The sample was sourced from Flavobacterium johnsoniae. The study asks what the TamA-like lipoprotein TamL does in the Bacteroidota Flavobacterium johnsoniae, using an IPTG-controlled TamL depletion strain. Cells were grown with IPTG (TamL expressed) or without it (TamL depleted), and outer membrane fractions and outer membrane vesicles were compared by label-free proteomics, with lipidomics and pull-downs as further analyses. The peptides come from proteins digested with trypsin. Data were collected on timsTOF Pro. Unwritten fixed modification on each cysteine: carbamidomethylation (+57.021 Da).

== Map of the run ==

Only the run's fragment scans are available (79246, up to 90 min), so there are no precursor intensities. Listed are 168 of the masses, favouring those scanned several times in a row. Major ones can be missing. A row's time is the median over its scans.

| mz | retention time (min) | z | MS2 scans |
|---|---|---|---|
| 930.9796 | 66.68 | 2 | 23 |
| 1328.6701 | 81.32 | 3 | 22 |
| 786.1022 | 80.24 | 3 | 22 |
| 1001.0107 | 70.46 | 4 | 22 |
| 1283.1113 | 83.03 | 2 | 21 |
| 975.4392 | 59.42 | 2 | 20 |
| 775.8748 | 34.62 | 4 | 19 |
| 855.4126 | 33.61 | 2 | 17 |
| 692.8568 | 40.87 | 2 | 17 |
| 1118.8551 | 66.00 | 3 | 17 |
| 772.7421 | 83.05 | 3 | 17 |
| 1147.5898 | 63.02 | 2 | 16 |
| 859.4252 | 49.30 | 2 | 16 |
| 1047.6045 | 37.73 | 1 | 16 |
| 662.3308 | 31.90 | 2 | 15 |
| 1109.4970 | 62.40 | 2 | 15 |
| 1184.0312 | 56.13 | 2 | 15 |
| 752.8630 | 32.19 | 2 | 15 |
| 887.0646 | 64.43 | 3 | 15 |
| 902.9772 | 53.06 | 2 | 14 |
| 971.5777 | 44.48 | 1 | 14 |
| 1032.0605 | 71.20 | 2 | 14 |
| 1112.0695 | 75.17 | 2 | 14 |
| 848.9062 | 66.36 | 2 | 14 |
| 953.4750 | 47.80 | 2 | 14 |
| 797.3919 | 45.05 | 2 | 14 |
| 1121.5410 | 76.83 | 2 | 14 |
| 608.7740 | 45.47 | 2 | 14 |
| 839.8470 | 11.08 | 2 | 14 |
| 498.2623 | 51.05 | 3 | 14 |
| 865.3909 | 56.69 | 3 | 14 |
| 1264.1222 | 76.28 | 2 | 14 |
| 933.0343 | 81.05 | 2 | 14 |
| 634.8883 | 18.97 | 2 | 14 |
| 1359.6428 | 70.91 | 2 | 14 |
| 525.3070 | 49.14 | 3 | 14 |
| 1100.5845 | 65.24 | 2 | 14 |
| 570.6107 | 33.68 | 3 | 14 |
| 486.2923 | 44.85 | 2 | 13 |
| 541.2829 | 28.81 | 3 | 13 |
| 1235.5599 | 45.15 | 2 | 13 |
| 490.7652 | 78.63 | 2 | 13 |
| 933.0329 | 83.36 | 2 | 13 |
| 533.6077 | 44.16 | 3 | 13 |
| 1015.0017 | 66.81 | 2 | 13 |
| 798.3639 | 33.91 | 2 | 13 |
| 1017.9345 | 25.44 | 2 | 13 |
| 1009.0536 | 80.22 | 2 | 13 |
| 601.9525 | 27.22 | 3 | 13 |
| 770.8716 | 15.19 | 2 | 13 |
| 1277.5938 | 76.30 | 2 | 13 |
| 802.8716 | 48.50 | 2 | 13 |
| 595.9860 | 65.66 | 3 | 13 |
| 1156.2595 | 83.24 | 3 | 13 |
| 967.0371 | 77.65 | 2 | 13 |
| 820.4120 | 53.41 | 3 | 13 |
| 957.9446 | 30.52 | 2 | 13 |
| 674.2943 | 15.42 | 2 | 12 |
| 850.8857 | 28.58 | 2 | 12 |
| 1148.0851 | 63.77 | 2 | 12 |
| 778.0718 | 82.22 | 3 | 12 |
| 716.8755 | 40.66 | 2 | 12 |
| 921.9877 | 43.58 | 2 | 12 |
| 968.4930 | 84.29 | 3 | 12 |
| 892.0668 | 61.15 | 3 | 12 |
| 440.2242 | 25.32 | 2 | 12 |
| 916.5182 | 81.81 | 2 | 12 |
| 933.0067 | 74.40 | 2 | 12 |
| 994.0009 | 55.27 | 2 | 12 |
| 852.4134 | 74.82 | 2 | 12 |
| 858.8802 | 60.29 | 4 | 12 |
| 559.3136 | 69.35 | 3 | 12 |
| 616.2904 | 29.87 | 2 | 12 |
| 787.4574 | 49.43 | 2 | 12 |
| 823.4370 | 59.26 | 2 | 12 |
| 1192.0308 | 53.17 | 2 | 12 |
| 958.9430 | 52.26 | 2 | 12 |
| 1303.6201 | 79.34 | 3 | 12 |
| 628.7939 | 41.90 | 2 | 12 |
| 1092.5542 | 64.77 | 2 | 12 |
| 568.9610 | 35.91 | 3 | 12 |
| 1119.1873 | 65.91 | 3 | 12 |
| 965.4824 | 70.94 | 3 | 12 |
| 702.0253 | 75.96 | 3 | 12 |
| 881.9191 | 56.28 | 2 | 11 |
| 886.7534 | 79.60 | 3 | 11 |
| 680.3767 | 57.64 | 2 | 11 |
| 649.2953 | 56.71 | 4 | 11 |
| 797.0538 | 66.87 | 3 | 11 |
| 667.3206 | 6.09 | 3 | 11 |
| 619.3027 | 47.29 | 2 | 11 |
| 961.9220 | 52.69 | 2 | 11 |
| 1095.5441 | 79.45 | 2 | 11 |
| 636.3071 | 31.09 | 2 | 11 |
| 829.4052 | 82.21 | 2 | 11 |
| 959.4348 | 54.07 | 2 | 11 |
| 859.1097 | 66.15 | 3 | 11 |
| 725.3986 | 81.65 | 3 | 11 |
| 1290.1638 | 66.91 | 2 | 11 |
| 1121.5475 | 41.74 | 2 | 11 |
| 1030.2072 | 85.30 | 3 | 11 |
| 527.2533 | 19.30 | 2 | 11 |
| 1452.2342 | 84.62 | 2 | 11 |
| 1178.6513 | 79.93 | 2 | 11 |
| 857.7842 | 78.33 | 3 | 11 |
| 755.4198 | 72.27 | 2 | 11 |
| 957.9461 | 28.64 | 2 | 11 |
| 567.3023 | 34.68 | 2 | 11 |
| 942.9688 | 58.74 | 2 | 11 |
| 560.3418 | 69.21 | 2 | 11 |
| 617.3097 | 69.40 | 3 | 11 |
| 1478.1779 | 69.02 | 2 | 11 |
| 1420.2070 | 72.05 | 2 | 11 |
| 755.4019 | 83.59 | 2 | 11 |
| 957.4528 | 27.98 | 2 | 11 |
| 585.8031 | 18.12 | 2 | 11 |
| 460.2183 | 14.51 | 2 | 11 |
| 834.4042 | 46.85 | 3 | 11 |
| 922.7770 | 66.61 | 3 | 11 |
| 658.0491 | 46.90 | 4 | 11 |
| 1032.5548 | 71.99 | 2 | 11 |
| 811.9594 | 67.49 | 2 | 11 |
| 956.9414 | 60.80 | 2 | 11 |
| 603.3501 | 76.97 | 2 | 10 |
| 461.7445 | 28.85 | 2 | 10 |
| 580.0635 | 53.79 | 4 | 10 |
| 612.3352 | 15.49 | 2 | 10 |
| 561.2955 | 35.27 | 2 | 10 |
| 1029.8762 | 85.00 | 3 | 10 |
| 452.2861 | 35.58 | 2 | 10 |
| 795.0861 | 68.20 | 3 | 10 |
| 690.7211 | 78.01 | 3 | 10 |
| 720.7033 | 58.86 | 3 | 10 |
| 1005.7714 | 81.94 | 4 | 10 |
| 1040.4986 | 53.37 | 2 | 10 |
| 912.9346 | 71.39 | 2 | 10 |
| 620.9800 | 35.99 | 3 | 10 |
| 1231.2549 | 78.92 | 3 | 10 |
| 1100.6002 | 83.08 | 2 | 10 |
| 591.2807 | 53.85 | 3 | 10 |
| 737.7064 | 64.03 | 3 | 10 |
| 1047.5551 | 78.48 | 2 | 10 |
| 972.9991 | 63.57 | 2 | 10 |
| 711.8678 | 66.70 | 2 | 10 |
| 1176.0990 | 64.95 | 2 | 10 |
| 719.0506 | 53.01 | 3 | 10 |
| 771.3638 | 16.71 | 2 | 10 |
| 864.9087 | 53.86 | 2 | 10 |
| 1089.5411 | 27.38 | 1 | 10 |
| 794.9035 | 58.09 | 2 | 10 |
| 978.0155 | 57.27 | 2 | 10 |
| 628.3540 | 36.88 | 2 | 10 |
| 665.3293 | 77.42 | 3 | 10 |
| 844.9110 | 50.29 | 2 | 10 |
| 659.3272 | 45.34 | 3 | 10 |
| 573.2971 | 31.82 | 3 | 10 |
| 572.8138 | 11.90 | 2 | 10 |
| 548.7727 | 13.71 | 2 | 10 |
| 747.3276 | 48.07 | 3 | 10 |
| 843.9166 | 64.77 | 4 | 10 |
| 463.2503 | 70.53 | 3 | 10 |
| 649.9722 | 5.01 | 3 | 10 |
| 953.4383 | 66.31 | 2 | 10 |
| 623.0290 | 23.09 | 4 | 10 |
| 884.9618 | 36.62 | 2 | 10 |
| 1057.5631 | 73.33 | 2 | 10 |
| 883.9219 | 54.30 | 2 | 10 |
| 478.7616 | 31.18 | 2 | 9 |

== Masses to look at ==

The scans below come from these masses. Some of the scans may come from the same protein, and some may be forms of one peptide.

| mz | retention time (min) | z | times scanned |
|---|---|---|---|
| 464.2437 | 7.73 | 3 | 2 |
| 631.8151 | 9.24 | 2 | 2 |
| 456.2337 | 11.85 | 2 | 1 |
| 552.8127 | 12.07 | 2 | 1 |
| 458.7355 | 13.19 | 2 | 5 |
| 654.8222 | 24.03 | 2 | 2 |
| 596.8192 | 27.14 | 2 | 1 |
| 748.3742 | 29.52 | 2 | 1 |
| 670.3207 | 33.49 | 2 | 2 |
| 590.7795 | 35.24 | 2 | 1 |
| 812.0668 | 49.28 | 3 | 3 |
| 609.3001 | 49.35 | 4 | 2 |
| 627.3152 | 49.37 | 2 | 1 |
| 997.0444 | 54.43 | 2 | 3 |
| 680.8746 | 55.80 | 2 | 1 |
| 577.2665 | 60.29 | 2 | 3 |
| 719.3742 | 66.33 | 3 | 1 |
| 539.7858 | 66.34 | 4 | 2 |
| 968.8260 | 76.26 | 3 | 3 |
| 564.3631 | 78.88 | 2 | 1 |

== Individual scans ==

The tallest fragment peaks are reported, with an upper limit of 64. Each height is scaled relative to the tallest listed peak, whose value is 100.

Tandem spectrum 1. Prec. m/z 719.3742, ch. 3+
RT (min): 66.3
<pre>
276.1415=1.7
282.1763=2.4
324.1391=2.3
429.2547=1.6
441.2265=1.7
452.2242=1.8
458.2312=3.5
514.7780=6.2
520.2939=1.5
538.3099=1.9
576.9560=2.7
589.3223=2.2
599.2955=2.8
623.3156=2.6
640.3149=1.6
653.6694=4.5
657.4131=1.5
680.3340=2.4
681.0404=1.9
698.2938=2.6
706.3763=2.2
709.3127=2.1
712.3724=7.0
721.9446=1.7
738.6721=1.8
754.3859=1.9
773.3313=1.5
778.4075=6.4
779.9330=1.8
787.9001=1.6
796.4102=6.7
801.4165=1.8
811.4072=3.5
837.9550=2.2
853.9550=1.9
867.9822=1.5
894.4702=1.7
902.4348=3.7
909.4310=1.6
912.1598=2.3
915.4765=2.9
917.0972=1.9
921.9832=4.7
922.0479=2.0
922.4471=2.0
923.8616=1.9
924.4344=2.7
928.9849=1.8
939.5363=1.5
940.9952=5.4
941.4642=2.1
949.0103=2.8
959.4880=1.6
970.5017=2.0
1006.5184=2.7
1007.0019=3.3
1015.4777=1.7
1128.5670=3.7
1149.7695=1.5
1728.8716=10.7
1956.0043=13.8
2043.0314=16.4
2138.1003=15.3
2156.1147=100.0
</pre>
Interpreted peaks: 778.4075 is y6+; 915.4765 is y7+; 458.2312 is y7++; 514.7780 is y8++; 796.4102 is y13++; 1728.8716 is y14+; 1956.0043 is y16+; 2043.0314 is y17+; 712.3724 is b6+; 1128.5670 is b10+; 940.9952 is b16++; 787.9001 is y13-NH3++; 894.4702 is b8-H2O+; 2156.1147 is prec+; 452.2242 is internal SNLH
Candidate: ISNLHFTVSEIHQNLFEK
Confidence: 0.99
From: ATPase/kinase involved in NAD metabolism-like protein (Fjoh_1586, A5FJJ4)

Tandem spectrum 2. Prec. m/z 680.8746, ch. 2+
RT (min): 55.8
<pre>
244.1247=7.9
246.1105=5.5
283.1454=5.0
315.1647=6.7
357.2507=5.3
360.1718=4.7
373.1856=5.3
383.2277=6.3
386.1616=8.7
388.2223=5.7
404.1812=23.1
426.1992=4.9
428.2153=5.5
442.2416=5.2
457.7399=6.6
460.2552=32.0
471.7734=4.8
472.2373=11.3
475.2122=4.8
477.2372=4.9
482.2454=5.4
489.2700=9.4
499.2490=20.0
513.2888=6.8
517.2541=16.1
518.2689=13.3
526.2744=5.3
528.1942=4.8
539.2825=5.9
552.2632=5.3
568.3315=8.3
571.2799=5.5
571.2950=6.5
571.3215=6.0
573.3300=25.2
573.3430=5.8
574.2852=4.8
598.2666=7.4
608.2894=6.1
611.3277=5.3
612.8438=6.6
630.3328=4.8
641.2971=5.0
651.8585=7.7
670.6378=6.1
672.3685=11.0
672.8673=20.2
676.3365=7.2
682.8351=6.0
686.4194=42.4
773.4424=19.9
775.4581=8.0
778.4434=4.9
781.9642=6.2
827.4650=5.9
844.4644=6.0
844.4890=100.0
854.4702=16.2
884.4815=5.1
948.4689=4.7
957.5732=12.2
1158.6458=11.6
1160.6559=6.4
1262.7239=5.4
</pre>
Interpreted peaks: 460.2552 is y4+; 573.3300 is y5+; 686.4194 is y6+; 773.4424 is y7+; 844.4890 is y8+; 957.5732 is y9+; 1158.6458 is y11+; 404.1812 is b4+; 517.2541 is b5+; 244.1247 is y2-NH3+; 442.2416 is y4-H2O+; 827.4650 is y8-NH3+; 571.3215 is y11-NH3++; 386.1616 is b4-H2O+; 499.2490 is b5-H2O+; 571.2799 is b6-NH3+; 884.4815 is b9-NH3+; 489.2700 is a5+; 672.3685 is prec-NH3++; 315.1647 is internal SNI
Candidate: TTSNIASLIAQNK
Confidence: 0.99
From: Peptidoglycan-binding LysM (Fjoh_2379, A5FHB6)

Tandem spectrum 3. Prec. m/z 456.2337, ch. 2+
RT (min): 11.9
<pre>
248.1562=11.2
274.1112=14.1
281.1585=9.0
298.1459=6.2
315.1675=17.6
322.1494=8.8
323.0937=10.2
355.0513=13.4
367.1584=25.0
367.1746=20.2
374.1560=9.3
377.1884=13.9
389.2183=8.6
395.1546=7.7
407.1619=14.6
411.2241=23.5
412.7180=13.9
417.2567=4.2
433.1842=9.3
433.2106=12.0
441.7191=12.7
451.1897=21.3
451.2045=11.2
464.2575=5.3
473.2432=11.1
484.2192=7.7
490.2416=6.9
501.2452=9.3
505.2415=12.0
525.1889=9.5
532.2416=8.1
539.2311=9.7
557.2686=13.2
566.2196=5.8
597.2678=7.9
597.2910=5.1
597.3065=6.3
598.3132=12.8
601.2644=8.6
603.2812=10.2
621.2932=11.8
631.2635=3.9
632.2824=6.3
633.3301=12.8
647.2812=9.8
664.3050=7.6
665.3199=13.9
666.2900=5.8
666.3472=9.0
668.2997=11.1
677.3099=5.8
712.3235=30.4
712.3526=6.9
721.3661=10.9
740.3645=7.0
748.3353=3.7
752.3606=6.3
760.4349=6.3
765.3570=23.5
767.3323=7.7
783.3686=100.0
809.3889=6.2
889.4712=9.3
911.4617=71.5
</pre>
Interpreted peaks: 248.1562 is y2+; 411.2241 is y3+; 597.3065 is y4+; 712.3235 is y5+; 783.3686 is y6+; 315.1675 is b3+; 501.2452 is b4+; 664.3050 is b5+; 765.3570 is b6+; 484.2192 is b4-NH3+; 647.2812 is b5-NH3+; 748.3353 is b6-NH3+; 911.4617 is prec+
Candidate: KADWYTK
Confidence: 0.99
From: Surface antigen (D15) (Fjoh_1690, A5FJ90)

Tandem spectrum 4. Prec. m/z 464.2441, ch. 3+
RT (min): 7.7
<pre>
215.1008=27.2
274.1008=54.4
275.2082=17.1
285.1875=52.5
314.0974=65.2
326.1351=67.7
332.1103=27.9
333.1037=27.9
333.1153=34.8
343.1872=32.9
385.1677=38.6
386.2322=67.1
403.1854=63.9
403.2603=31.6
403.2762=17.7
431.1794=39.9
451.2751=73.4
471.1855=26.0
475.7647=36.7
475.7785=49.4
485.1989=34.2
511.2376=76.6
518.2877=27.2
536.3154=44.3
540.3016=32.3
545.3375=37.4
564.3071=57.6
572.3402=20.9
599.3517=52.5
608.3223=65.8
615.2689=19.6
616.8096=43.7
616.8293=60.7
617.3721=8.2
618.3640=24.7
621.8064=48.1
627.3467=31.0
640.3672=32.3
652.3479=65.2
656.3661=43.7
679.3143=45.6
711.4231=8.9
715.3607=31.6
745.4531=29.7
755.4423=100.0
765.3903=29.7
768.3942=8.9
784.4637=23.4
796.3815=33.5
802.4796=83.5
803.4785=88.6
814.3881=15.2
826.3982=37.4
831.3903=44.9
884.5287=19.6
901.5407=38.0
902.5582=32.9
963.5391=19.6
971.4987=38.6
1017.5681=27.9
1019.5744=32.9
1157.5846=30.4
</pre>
Interpreted peaks: 275.2082 is y2+; 403.2603 is y3+; 518.2877 is y4+; 617.3721 is y5+; 745.4531 is y6+; 802.4796 is y7+; 901.5407 is y8+; 451.2751 is y8++; 616.8293 is y11++; 652.3479 is y12++; 274.1008 is b3+; 386.2322 is y3-NH3+; 599.3517 is y5-H2O+; 784.4637 is y7-H2O+; 884.5287 is y8-NH3+; 608.3223 is y11-NH3++; 314.0974 is internal DTD-H2O; 332.1103 is internal DTD
Candidate: SADTDVGKVDQKK
Confidence: 0.99
From: Surface antigen (D15) (Fjoh_1690, A5FJ90)

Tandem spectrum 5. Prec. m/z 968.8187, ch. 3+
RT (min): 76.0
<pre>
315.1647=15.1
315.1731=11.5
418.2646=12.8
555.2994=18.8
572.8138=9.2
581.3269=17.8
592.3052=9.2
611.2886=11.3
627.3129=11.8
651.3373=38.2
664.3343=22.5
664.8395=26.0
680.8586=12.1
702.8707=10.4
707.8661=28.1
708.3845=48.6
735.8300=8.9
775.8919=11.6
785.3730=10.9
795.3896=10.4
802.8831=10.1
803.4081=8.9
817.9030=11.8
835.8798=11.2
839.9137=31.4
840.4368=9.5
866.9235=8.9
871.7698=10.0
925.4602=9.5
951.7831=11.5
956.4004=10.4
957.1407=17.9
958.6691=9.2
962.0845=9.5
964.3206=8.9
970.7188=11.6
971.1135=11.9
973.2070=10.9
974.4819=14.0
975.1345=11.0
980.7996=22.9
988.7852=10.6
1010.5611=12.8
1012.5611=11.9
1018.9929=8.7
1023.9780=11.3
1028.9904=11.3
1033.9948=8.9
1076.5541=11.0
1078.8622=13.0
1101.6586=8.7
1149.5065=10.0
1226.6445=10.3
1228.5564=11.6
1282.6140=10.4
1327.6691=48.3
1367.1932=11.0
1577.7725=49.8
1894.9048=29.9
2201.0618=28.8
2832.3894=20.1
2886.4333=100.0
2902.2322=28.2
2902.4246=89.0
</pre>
Interpreted peaks: none made
Candidate: no reliable match

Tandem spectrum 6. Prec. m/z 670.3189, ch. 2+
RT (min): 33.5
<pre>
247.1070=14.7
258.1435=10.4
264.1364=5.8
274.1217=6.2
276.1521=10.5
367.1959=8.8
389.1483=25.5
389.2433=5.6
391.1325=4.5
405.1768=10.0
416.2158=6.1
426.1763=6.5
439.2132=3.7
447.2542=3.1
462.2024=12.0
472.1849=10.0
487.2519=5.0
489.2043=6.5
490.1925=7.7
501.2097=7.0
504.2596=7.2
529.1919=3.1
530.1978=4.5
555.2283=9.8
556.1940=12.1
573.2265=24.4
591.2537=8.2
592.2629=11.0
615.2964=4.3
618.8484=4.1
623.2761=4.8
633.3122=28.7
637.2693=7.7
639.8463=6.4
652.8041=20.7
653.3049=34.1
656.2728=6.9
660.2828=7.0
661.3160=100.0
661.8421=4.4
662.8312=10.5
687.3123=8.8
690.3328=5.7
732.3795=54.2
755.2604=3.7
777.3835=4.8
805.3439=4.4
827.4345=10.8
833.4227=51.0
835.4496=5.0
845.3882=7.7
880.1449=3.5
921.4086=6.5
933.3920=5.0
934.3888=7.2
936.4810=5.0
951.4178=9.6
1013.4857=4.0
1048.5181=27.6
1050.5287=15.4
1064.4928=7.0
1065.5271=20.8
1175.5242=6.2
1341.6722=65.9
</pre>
Interpreted peaks: 276.1521 is y2+; 389.2433 is y3+; 504.2596 is y4+; 633.3122 is y5+; 732.3795 is y6+; 833.4227 is y7+; 1048.5181 is y9+; 951.4178 is b8+; 1064.4928 is b9+; 258.1435 is y2-H2O+; 615.2964 is y5-H2O+; 274.1217 is b2-H2O+; 389.1483 is b3-NH3+; 489.2043 is b4-H2O+; 490.1925 is b4-NH3+; 933.3920 is b8-H2O+; 934.3888 is b8-NH3+; 1175.5242 is b10-H2O+; 264.1364 is a2+; 661.3160 is prec-H2O++; 416.2158 is internal NTTV
Candidate: QYNTTVEDLEK
Confidence: 0.99
From: Peptidoglycan-binding LysM (Fjoh_2379, A5FHB6)

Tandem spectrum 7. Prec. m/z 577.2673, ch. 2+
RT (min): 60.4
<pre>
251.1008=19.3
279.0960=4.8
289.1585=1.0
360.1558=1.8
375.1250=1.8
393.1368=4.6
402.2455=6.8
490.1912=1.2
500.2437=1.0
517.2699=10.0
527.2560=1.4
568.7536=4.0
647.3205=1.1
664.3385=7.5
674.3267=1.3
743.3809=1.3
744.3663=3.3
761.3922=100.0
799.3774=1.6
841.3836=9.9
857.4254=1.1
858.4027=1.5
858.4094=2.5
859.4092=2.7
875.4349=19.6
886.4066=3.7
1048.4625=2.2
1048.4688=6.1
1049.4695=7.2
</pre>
Interpreted peaks: 289.1585 is y2+; 402.2455 is y3+; 517.2699 is y4+; 664.3385 is y5+; 761.3922 is y6+; 875.4349 is y7+; 279.0960 is b2+; 393.1368 is b3+; 490.1912 is b4+; 500.2437 is y4-NH3+; 743.3809 is y6-H2O+; 744.3663 is y6-NH3+; 857.4254 is y7-H2O+; 858.4094 is y7-NH3+; 375.1250 is b3-H2O+; 251.1008 is a2+; 568.7536 is prec-NH3++; 360.1558 is internal PFD; 859.4092 is y7-NH3+ isotope
Candidate: DYNPFDLNR
Confidence: 0.99
From: Surface antigen (D15) (Fjoh_1690, A5FJ90)

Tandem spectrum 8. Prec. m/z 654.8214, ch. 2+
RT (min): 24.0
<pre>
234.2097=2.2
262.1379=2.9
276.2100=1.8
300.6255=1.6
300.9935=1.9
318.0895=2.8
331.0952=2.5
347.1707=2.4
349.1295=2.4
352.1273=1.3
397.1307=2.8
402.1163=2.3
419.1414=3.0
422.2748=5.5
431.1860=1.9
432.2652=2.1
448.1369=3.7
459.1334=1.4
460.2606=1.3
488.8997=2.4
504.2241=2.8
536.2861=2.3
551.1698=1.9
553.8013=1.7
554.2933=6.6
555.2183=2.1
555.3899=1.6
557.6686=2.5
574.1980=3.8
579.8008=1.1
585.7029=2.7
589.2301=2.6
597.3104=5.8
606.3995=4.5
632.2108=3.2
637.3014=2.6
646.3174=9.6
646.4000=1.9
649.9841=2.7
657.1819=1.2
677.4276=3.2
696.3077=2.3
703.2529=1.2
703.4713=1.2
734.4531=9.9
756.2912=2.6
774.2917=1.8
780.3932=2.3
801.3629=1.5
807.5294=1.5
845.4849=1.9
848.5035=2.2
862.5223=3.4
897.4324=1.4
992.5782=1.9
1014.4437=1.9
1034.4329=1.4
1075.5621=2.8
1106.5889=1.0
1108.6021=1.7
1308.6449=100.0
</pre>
Interpreted peaks: 422.2748 is y3+; 606.3995 is y5+; 677.4276 is y6+; 734.4531 is y7+; 862.5223 is y8+; 1106.5889 is y10+; 553.8013 is y10++; 597.3104 is y11++; 318.0895 is b3+; 632.2108 is b6+; 703.2529 is b7+; 774.2917 is b8+; 1034.4329 is b10+; 845.4849 is y8-NH3+; 756.2912 is b8-H2O+; 646.3174 is prec-NH3++; 1308.6449 is prec+
Candidate: DSDEQGAAIFKK
Confidence: 0.99
From: Peptidoglycan-binding LysM (Fjoh_2379, A5FHB6)

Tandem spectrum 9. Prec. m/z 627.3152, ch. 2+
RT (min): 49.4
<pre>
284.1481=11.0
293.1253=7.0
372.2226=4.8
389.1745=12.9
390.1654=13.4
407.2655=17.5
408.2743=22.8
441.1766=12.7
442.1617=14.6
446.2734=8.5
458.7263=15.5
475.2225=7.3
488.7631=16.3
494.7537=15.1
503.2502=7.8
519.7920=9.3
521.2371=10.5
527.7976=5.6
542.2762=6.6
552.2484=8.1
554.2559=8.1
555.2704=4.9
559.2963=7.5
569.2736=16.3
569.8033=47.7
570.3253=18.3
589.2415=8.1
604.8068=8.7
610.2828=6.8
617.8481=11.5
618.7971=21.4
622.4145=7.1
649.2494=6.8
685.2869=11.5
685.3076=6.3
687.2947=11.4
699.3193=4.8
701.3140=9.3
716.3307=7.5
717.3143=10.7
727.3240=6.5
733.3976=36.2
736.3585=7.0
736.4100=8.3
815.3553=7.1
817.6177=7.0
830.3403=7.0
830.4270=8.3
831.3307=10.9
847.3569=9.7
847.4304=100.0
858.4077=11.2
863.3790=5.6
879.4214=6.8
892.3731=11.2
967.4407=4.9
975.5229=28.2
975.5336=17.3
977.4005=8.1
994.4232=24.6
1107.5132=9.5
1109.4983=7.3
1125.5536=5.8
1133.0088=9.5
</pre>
Interpreted peaks: 407.2655 is y3+; 570.3253 is y4+; 733.3976 is y5+; 847.4304 is y6+; 975.5336 is y7+; 569.8033 is y8++; 521.2371 is b4+; 847.3569 is b6+; 994.4232 is b7+; 1107.5132 is b8+; 554.2559 is b8++; 389.1745 is b3-H2O+; 390.1654 is b3-NH3+; 830.3403 is b6-NH3+; 977.4005 is b7-NH3+; 618.7971 is prec-NH3++; 441.1766 is internal NYY; 569.2736 is internal YKNY
Candidate: DYKNYYFIK
Confidence: 0.99
From: ATPase/kinase involved in NAD metabolism-like protein (Fjoh_1586, A5FJJ4)

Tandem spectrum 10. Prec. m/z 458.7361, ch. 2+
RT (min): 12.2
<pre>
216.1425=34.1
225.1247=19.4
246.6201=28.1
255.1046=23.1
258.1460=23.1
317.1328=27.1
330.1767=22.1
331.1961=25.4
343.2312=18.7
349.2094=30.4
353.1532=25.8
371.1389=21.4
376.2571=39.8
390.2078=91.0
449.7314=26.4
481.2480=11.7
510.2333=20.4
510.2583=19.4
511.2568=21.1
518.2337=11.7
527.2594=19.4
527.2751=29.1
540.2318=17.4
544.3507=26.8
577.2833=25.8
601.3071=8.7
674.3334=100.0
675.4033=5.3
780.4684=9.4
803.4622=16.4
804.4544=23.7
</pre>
Interpreted peaks: 527.2751 is y4+; 674.3334 is y5+; 390.2078 is b3+; 527.2594 is b4+; 510.2333 is y4-NH3+; 225.1247 is b2-H2O+; 449.7314 is prec-H2O++
Candidate: EIFHTNR
Confidence: 0.95
From: 1-deoxy-D-xylulose-5-phosphate synthase (dxs, A0A1M5GGZ7)

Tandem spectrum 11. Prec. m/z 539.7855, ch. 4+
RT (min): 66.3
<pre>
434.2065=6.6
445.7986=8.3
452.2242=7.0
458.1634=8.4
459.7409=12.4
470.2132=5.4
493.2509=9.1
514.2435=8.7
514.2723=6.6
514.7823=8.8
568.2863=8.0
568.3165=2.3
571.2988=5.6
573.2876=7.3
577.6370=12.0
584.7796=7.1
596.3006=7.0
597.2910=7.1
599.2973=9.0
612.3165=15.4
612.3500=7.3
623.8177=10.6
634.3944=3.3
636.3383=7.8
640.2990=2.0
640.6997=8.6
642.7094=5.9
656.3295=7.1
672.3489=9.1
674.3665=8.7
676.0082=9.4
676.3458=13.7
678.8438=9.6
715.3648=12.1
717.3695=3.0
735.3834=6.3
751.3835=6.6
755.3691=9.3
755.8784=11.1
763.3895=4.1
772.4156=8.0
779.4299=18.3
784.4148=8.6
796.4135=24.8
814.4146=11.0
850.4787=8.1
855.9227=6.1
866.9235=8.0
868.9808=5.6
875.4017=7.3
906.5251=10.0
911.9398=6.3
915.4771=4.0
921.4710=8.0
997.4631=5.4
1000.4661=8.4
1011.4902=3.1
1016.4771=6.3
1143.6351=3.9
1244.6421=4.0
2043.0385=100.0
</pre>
The same neutral mass as scan 1, at another charge and at about the same time. Shared peaks include that scan's y7+, y8++, y13++ and y17+.
Interpreted peaks: 915.4771 is y7+; 514.7823 is y8++; 1244.6421 is y10+; 672.3489 is y11++; 796.4135 is y13++; 921.4710 is y15++; 2043.0385 is y17+; 855.9227 is y14-H2O++; 612.3165 is b11-H2O++; 452.2242 is internal SNLH; 493.2509 is internal IHQN
Candidate: ISNLHFTVSEIHQNLFEK
Confidence: 0.90
From: ATPase/kinase involved in NAD metabolism-like protein (Fjoh_1586, A5FJJ4)

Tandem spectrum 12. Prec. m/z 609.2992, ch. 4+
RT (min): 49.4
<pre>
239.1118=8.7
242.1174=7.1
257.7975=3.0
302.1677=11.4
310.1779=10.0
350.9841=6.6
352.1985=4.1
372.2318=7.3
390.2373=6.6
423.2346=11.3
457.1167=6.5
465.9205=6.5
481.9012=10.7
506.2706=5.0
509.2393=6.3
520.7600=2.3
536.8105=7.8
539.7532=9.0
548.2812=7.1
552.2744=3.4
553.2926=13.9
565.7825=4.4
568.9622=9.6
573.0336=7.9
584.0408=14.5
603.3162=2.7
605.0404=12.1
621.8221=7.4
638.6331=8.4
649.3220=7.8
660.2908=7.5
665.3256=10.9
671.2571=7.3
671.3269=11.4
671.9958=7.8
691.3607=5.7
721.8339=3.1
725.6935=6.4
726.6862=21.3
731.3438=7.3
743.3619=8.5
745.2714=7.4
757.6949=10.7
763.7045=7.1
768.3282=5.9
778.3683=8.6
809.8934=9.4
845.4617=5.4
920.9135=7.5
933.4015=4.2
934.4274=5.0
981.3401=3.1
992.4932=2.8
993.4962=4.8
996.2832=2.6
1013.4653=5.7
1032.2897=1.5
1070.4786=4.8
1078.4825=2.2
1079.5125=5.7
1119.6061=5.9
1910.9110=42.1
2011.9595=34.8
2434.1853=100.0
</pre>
Interpreted peaks: 390.2373 is y4+; 553.2926 is y5+; 1078.4825 is y9+; 539.7532 is y9++; 721.8339 is y12++; 1910.9110 is y16+; 2011.9595 is y17+; 671.3269 is y17+++; 778.3683 is y20+++; 239.1118 is b2+; 352.1985 is b3+; 423.2346 is b4+; 992.4932 is b9+; 621.8221 is b11++; 743.3619 is b13++; 302.1677 is y3-NH3+; 506.2706 is b5-H2O+; 603.3162 is b6-H2O+; 845.4617 is b8-H2O+; 605.0404 is prec-NH3++++
Candidate: THIATPIEEHLNECVHYATAK
Confidence: 0.99
From: ATPase/kinase involved in NAD metabolism-like protein (Fjoh_1586, A5FJJ4)

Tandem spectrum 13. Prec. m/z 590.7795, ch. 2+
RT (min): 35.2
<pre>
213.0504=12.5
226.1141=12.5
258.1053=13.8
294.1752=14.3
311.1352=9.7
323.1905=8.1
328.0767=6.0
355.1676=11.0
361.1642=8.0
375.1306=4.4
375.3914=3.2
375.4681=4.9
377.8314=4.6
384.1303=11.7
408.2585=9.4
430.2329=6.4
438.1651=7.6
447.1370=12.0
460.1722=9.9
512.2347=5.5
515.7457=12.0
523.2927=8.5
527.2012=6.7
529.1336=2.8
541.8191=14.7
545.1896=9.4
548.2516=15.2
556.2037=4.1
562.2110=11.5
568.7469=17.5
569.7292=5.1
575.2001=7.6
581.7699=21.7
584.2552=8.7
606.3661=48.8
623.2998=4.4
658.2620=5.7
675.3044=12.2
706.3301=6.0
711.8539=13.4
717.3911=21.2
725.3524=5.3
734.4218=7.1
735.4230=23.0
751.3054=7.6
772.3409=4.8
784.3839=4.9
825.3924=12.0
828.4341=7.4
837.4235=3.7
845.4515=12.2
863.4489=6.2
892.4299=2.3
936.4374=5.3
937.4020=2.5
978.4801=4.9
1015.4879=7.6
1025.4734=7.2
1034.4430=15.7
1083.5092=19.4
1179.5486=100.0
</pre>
Against scan 8, the neutral mass is about 128.08 Da lighter. Recurring here: scan 8's b10+. Shifted by that mass: scan 8's y7+ to 606.3661 (y6+ here), y8+ to 734.4218 (y7+ here).
Interpreted peaks: 606.3661 is y6+; 734.4218 is y7+; 863.4489 is y8+; 978.4801 is y9+; 447.1370 is b4+; 575.2001 is b5+; 1034.4430 is b10+; 717.3911 is y7-NH3+; 845.4515 is y8-H2O+; 581.7699 is prec-H2O++; 460.1722 is internal SDEQ
Candidate: DSDEQGAAIFK
Confidence: 0.99
From: Peptidoglycan-binding LysM (Fjoh_2379, A5FHB6)

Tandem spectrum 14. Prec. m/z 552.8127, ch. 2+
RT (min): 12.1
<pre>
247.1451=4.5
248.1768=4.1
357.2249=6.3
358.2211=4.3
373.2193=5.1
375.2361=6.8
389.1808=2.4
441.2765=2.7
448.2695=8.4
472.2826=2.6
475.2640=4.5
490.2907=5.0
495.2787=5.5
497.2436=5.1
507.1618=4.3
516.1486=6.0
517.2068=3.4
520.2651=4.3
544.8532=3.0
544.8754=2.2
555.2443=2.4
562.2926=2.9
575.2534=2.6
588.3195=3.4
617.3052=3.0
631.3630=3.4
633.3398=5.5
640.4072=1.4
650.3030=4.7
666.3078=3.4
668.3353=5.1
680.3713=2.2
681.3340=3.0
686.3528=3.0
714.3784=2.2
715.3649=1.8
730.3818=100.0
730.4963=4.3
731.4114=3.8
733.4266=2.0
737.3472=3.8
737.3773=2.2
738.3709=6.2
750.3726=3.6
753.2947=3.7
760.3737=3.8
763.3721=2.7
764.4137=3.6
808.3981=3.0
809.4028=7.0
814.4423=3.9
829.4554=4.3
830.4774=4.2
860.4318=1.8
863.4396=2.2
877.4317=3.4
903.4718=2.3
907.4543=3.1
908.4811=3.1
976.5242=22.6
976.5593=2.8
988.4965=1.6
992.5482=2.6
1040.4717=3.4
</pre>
Interpreted peaks: 475.2640 is y5+; 562.2926 is y6+; 633.3398 is y7+; 730.3818 is y8+; 976.5242 is y10+; 375.2361 is b3+; 472.2826 is b4+; 829.4554 is b9+; 357.2249 is b3-H2O+; 248.1768 is a2+; 247.1451 is internal FV
Candidate: KFVPASGAATR
Confidence: 0.99
From: ATPase/kinase involved in NAD metabolism-like protein (Fjoh_1586, A5FJJ4)

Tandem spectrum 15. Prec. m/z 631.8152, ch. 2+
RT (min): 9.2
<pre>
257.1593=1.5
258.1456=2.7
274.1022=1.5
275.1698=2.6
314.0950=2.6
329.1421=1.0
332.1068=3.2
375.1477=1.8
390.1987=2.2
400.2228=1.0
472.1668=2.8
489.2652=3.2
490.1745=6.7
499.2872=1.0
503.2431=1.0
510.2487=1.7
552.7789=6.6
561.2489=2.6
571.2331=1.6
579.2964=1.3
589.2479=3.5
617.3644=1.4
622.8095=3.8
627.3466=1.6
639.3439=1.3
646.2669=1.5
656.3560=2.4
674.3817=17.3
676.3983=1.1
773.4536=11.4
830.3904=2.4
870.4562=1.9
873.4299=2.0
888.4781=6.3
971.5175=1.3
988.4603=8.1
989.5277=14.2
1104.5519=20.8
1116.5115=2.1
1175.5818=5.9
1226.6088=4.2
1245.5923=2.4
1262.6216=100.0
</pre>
Compared with scan 4, the neutral mass is about 128.09 Da lighter. Recurring here: that scan's b3+. Shifted by that mass: scan 4's y3+ to 275.1698 (y2+ here), y4+ to 390.1987 (y3+ here), y5+ to 489.2652 (y4+ here), y6+ to 617.3644 (y5+ here), y7+ to 674.3817 (y6+ here).
Interpreted peaks: 275.1698 is y2+; 390.1987 is y3+; 489.2652 is y4+; 617.3644 is y5+; 674.3817 is y6+; 773.4536 is y7+; 888.4781 is y8+; 989.5277 is y9+; 1104.5519 is y10+; 552.7789 is y10++; 1175.5818 is y11+; 274.1022 is b3+; 375.1477 is b4+; 490.1745 is b5+; 589.2479 is b6+; 646.2669 is b7+; 873.4299 is b9+; 988.4603 is b10+; 1116.5115 is b11+; 257.1593 is y2-H2O+; 258.1456 is y2-NH3+; 870.4562 is y8-H2O+; 971.5175 is y9-H2O+; 579.2964 is y11-H2O++; 472.1668 is b5-H2O+; 571.2331 is b6-H2O+; 561.2489 is a6+; 622.8095 is prec-H2O++; 1262.6216 is prec+; 314.0950 is internal DTD-H2O; 332.1068 is internal DTD
Candidate: SADTDVGKVDQK
Confidence: 0.99
From: Surface antigen (D15) (Fjoh_1690, A5FJ90)

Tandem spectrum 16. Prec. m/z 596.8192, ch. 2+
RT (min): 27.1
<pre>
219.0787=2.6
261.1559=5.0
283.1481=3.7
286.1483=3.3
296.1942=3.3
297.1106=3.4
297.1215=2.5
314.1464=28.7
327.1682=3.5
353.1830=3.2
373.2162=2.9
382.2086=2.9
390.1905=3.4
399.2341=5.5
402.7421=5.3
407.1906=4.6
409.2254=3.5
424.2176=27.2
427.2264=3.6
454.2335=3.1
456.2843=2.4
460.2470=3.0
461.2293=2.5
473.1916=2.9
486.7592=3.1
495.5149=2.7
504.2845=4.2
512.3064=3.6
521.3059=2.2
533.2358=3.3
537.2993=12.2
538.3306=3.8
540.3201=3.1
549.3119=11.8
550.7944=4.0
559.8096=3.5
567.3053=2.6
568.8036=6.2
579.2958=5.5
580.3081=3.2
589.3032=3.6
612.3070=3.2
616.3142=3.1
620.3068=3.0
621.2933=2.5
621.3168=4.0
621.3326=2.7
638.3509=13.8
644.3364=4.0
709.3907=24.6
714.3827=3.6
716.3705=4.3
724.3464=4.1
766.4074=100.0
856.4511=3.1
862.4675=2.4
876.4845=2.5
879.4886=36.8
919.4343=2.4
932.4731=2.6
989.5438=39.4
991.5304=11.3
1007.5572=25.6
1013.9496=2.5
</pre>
Interpreted peaks: 261.1559 is y2+; 424.2176 is y3+; 537.2993 is y4+; 638.3509 is y5+; 709.3907 is y6+; 766.4074 is y7+; 879.4886 is y8+; 1007.5572 is y9+; 504.2845 is y9++; 314.1464 is b3+; 427.2264 is b4+; 932.4731 is b9+; 407.1906 is y3-NH3+; 621.3168 is y5-NH3+; 862.4675 is y8-NH3+; 989.5438 is y9-H2O+; 297.1215 is b3-NH3+; 409.2254 is b4-H2O+; 286.1483 is a3+; 399.2341 is a4+
Candidate: GQQIGATIYNK
Confidence: 0.99
From: Surface antigen (D15) (Fjoh_1690, A5FJ90)

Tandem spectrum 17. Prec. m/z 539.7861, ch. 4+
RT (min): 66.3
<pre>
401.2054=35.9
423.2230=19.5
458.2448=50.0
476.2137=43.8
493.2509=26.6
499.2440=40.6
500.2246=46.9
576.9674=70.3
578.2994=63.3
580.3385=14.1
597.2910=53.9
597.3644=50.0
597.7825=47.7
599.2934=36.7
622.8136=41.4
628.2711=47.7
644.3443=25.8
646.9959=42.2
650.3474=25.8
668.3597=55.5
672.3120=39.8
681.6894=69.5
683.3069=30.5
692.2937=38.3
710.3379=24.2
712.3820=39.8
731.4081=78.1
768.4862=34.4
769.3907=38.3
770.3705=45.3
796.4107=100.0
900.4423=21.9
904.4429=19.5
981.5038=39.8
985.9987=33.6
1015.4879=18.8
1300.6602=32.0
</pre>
Interpreted peaks: 423.2230 is y3+; 650.3474 is y5+; 458.2448 is y7++; 622.8136 is y10++; 796.4107 is y13++; 576.9674 is y14+++; 681.6894 is y17+++; 712.3820 is b6+; 981.5038 is b9-H2O+; 493.2509 is internal IHQN
Candidate: ISNLHFTVSEIHQNLFEK
Confidence: 0.90
From: ATPase/kinase involved in NAD metabolism-like protein (Fjoh_1586, A5FJJ4)

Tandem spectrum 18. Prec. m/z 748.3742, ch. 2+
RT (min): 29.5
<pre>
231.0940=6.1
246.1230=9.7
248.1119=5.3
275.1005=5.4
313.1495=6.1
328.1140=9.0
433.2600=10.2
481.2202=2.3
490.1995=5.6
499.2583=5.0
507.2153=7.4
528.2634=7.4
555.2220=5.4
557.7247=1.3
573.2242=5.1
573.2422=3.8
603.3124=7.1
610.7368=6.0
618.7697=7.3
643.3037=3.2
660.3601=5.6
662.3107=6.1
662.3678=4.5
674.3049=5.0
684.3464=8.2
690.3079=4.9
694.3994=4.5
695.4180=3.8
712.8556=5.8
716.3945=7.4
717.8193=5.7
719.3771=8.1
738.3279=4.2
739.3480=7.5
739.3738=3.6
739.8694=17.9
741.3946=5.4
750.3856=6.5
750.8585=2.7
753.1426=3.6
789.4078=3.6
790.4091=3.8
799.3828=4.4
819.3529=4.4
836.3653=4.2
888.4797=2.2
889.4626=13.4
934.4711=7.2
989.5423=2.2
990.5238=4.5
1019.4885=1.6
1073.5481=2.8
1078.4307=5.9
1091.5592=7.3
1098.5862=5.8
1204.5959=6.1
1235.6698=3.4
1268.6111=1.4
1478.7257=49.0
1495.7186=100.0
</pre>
Against scan 6, the neutral mass is about 156.11 Da heavier. Shifted by that mass: that scan's y4+ to 660.3601 (y5+ here), y5+ to 789.4078 (y6+ here), y6+ to 888.4797 (y7+ here), y7+ to 989.5423 (y8+ here).
Interpreted peaks: 660.3601 is y5+; 789.4078 is y6+; 888.4797 is y7+; 989.5423 is y8+; 1204.5959 is y10+; 684.3464 is y11++; 507.2153 is b4+; 836.3653 is b7+; 1073.5481 is y9-NH3+; 275.1005 is b2-NH3+; 490.1995 is b4-NH3+; 690.3079 is b6-NH3+; 819.3529 is b7-NH3+; 739.3738 is prec-H2O++; 739.8694 is prec-NH3++
Candidate: QYNTTVEDLEKR
Confidence: 0.99
From: Peptidoglycan-binding LysM (Fjoh_2379, A5FHB6)

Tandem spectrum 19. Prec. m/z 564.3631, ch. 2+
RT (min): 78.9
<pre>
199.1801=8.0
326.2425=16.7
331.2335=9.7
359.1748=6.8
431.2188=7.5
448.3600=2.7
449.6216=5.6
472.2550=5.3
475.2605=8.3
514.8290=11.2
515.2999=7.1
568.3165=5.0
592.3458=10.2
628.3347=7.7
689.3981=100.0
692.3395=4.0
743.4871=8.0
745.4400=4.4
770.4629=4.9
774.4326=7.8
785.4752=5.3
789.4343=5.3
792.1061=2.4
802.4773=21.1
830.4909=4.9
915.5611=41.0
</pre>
Interpreted peaks: 331.2335 is y3+; 592.3458 is y5+; 689.3981 is y6+; 802.4773 is y7+; 915.5611 is y8+; 514.8290 is y9++; 326.2425 is b3+; 472.2550 is internal LPFN
Candidate: VLLLPFNLAK
Confidence: 0.99
From: Peptidoglycan-binding LysM (Fjoh_2379, A5FHB6)

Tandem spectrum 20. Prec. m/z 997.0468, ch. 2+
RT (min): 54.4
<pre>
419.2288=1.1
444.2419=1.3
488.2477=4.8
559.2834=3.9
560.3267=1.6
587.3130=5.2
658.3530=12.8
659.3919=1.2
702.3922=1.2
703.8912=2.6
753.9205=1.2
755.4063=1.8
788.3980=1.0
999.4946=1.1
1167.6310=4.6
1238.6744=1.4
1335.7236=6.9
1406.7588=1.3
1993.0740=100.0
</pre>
Interpreted peaks: 444.2419 is y4+; 1167.6310 is y11+; 1238.6744 is y12+; 1335.7236 is y13+; 1406.7588 is y14+; 488.2477 is b5+; 587.3130 is b6+; 658.3530 is b7+; 755.4063 is b8+; 1993.0740 is prec+; 559.2834 is internal PAGYVA
Candidate: VPAGYVAPAPIVAQSQPAEK
Confidence: 0.90
From: Peptidoglycan-binding LysM (Fjoh_2379, A5FHB6)

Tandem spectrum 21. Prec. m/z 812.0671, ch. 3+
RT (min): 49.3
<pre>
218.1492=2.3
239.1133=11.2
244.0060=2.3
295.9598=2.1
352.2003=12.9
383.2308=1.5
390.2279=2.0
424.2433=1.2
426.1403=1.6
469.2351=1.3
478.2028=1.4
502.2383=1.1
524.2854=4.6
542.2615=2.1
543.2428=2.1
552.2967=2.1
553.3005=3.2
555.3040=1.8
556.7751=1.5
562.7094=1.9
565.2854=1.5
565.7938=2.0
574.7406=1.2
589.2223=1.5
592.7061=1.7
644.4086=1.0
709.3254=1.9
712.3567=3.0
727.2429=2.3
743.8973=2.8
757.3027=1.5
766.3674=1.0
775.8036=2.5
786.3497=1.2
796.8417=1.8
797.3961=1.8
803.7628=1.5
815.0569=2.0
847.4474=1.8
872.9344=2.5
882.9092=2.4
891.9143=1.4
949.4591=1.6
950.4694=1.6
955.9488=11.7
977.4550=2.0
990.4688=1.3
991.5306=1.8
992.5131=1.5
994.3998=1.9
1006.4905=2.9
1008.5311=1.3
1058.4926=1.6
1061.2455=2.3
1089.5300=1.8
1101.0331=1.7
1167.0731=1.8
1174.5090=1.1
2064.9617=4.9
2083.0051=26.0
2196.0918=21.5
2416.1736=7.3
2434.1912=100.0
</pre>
Same neutral mass as scan 12, at another charge and at about the same time. Recurring here: scan 12's b2+, b3+, b9+, y4+ and y5+.
Interpreted peaks: 218.1492 is y2+; 390.2279 is y4+; 553.3005 is y5+; 949.4591 is y8+; 955.9488 is y16++; 1006.4905 is y17++; 2083.0051 is y18+; 2196.0918 is y19+; 1167.0731 is y20++; 239.1133 is b2+; 352.2003 is b3+; 524.2854 is b5+; 992.5131 is b9+; 565.2854 is b10++; 872.9344 is b15++; 1058.4926 is b18++; 1174.5090 is y10-H2O+; 2064.9617 is y18-H2O+; 1089.5300 is y19-H2O++; 2434.1912 is prec+; 383.2308 is internal IATP; 950.4694 is y8+ isotope
Candidate: THIATPIEEHLNECVHYATAK
Confidence: 0.99
From: ATPase/kinase involved in NAD metabolism-like protein (Fjoh_1586, A5FJJ4)

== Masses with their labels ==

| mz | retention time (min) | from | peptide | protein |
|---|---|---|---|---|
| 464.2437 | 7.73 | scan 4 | SADTDVGKVDQKK | Surface antigen (D15) (A5FJ90) |
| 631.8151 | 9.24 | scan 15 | SADTDVGKVDQK | Surface antigen (D15) (A5FJ90) |
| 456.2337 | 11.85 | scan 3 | KADWYTK | Surface antigen (D15) (A5FJ90) |
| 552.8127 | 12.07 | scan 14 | KFVPASGAATR | ATPase/kinase involved in NAD metabolism-like protein (A5FJJ4) |
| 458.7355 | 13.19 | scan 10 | EIFHTNR | dxs |
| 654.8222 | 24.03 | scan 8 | DSDEQGAAIFKK | Peptidoglycan-binding LysM (A5FHB6) |
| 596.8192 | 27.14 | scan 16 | GQQIGATIYNK | Surface antigen (D15) (A5FJ90) |
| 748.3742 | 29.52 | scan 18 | QYNTTVEDLEKR | Peptidoglycan-binding LysM (A5FHB6) |
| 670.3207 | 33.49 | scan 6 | QYNTTVEDLEK | Peptidoglycan-binding LysM (A5FHB6) |
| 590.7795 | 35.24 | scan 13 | DSDEQGAAIFK | Peptidoglycan-binding LysM (A5FHB6) |
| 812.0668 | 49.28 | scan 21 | THIATPIEEHLNECVHYATAK | ATPase/kinase involved in NAD metabolism-like protein (A5FJJ4) |
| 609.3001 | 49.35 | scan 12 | THIATPIEEHLNECVHYATAK | ATPase/kinase involved in NAD metabolism-like protein (A5FJJ4) |
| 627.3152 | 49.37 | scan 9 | DYKNYYFIK | ATPase/kinase involved in NAD metabolism-like protein (A5FJJ4) |
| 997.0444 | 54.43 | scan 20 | VPAGYVAPAPIVAQSQPAEK | Peptidoglycan-binding LysM (A5FHB6) |
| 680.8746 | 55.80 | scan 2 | TTSNIASLIAQNK | Peptidoglycan-binding LysM (A5FHB6) |
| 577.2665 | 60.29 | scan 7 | DYNPFDLNR | Surface antigen (D15) (A5FJ90) |
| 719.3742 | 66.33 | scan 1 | ISNLHFTVSEIHQNLFEK | ATPase/kinase involved in NAD metabolism-like protein (A5FJJ4) |
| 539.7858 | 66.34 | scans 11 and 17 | ISNLHFTVSEIHQNLFEK | ATPase/kinase involved in NAD metabolism-like protein (A5FJJ4) |
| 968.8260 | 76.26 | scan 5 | unlabelled | - |
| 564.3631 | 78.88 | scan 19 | VLLLPFNLAK | Peptidoglycan-binding LysM (A5FHB6) |

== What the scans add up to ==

- Scans 1, 9, 11, 12, 14, 17 and 21: 4 peptides of ATPase/kinase involved in NAD metabolism-like protein (Fjoh_1586, A5FJJ4). These scans cover residues 261-271, 335-343, 368-388 and 390-407 of its 704 residues.
- Scans 2, 6, 8, 13, 18, 19 and 20: 7 peptides of Peptidoglycan-binding LysM (Fjoh_2379, A5FHB6). These scans cover residues 179-190, 280-299, 352-361, 415-427 and 607-618 of its 698 residues.
- Scans 3, 4, 7, 15 and 16: 5 peptides of Surface antigen (D15) (Fjoh_1690, A5FJ90). These scans cover residues 698-710, 722-728, 800-810 and 844-852 of its 900 residues.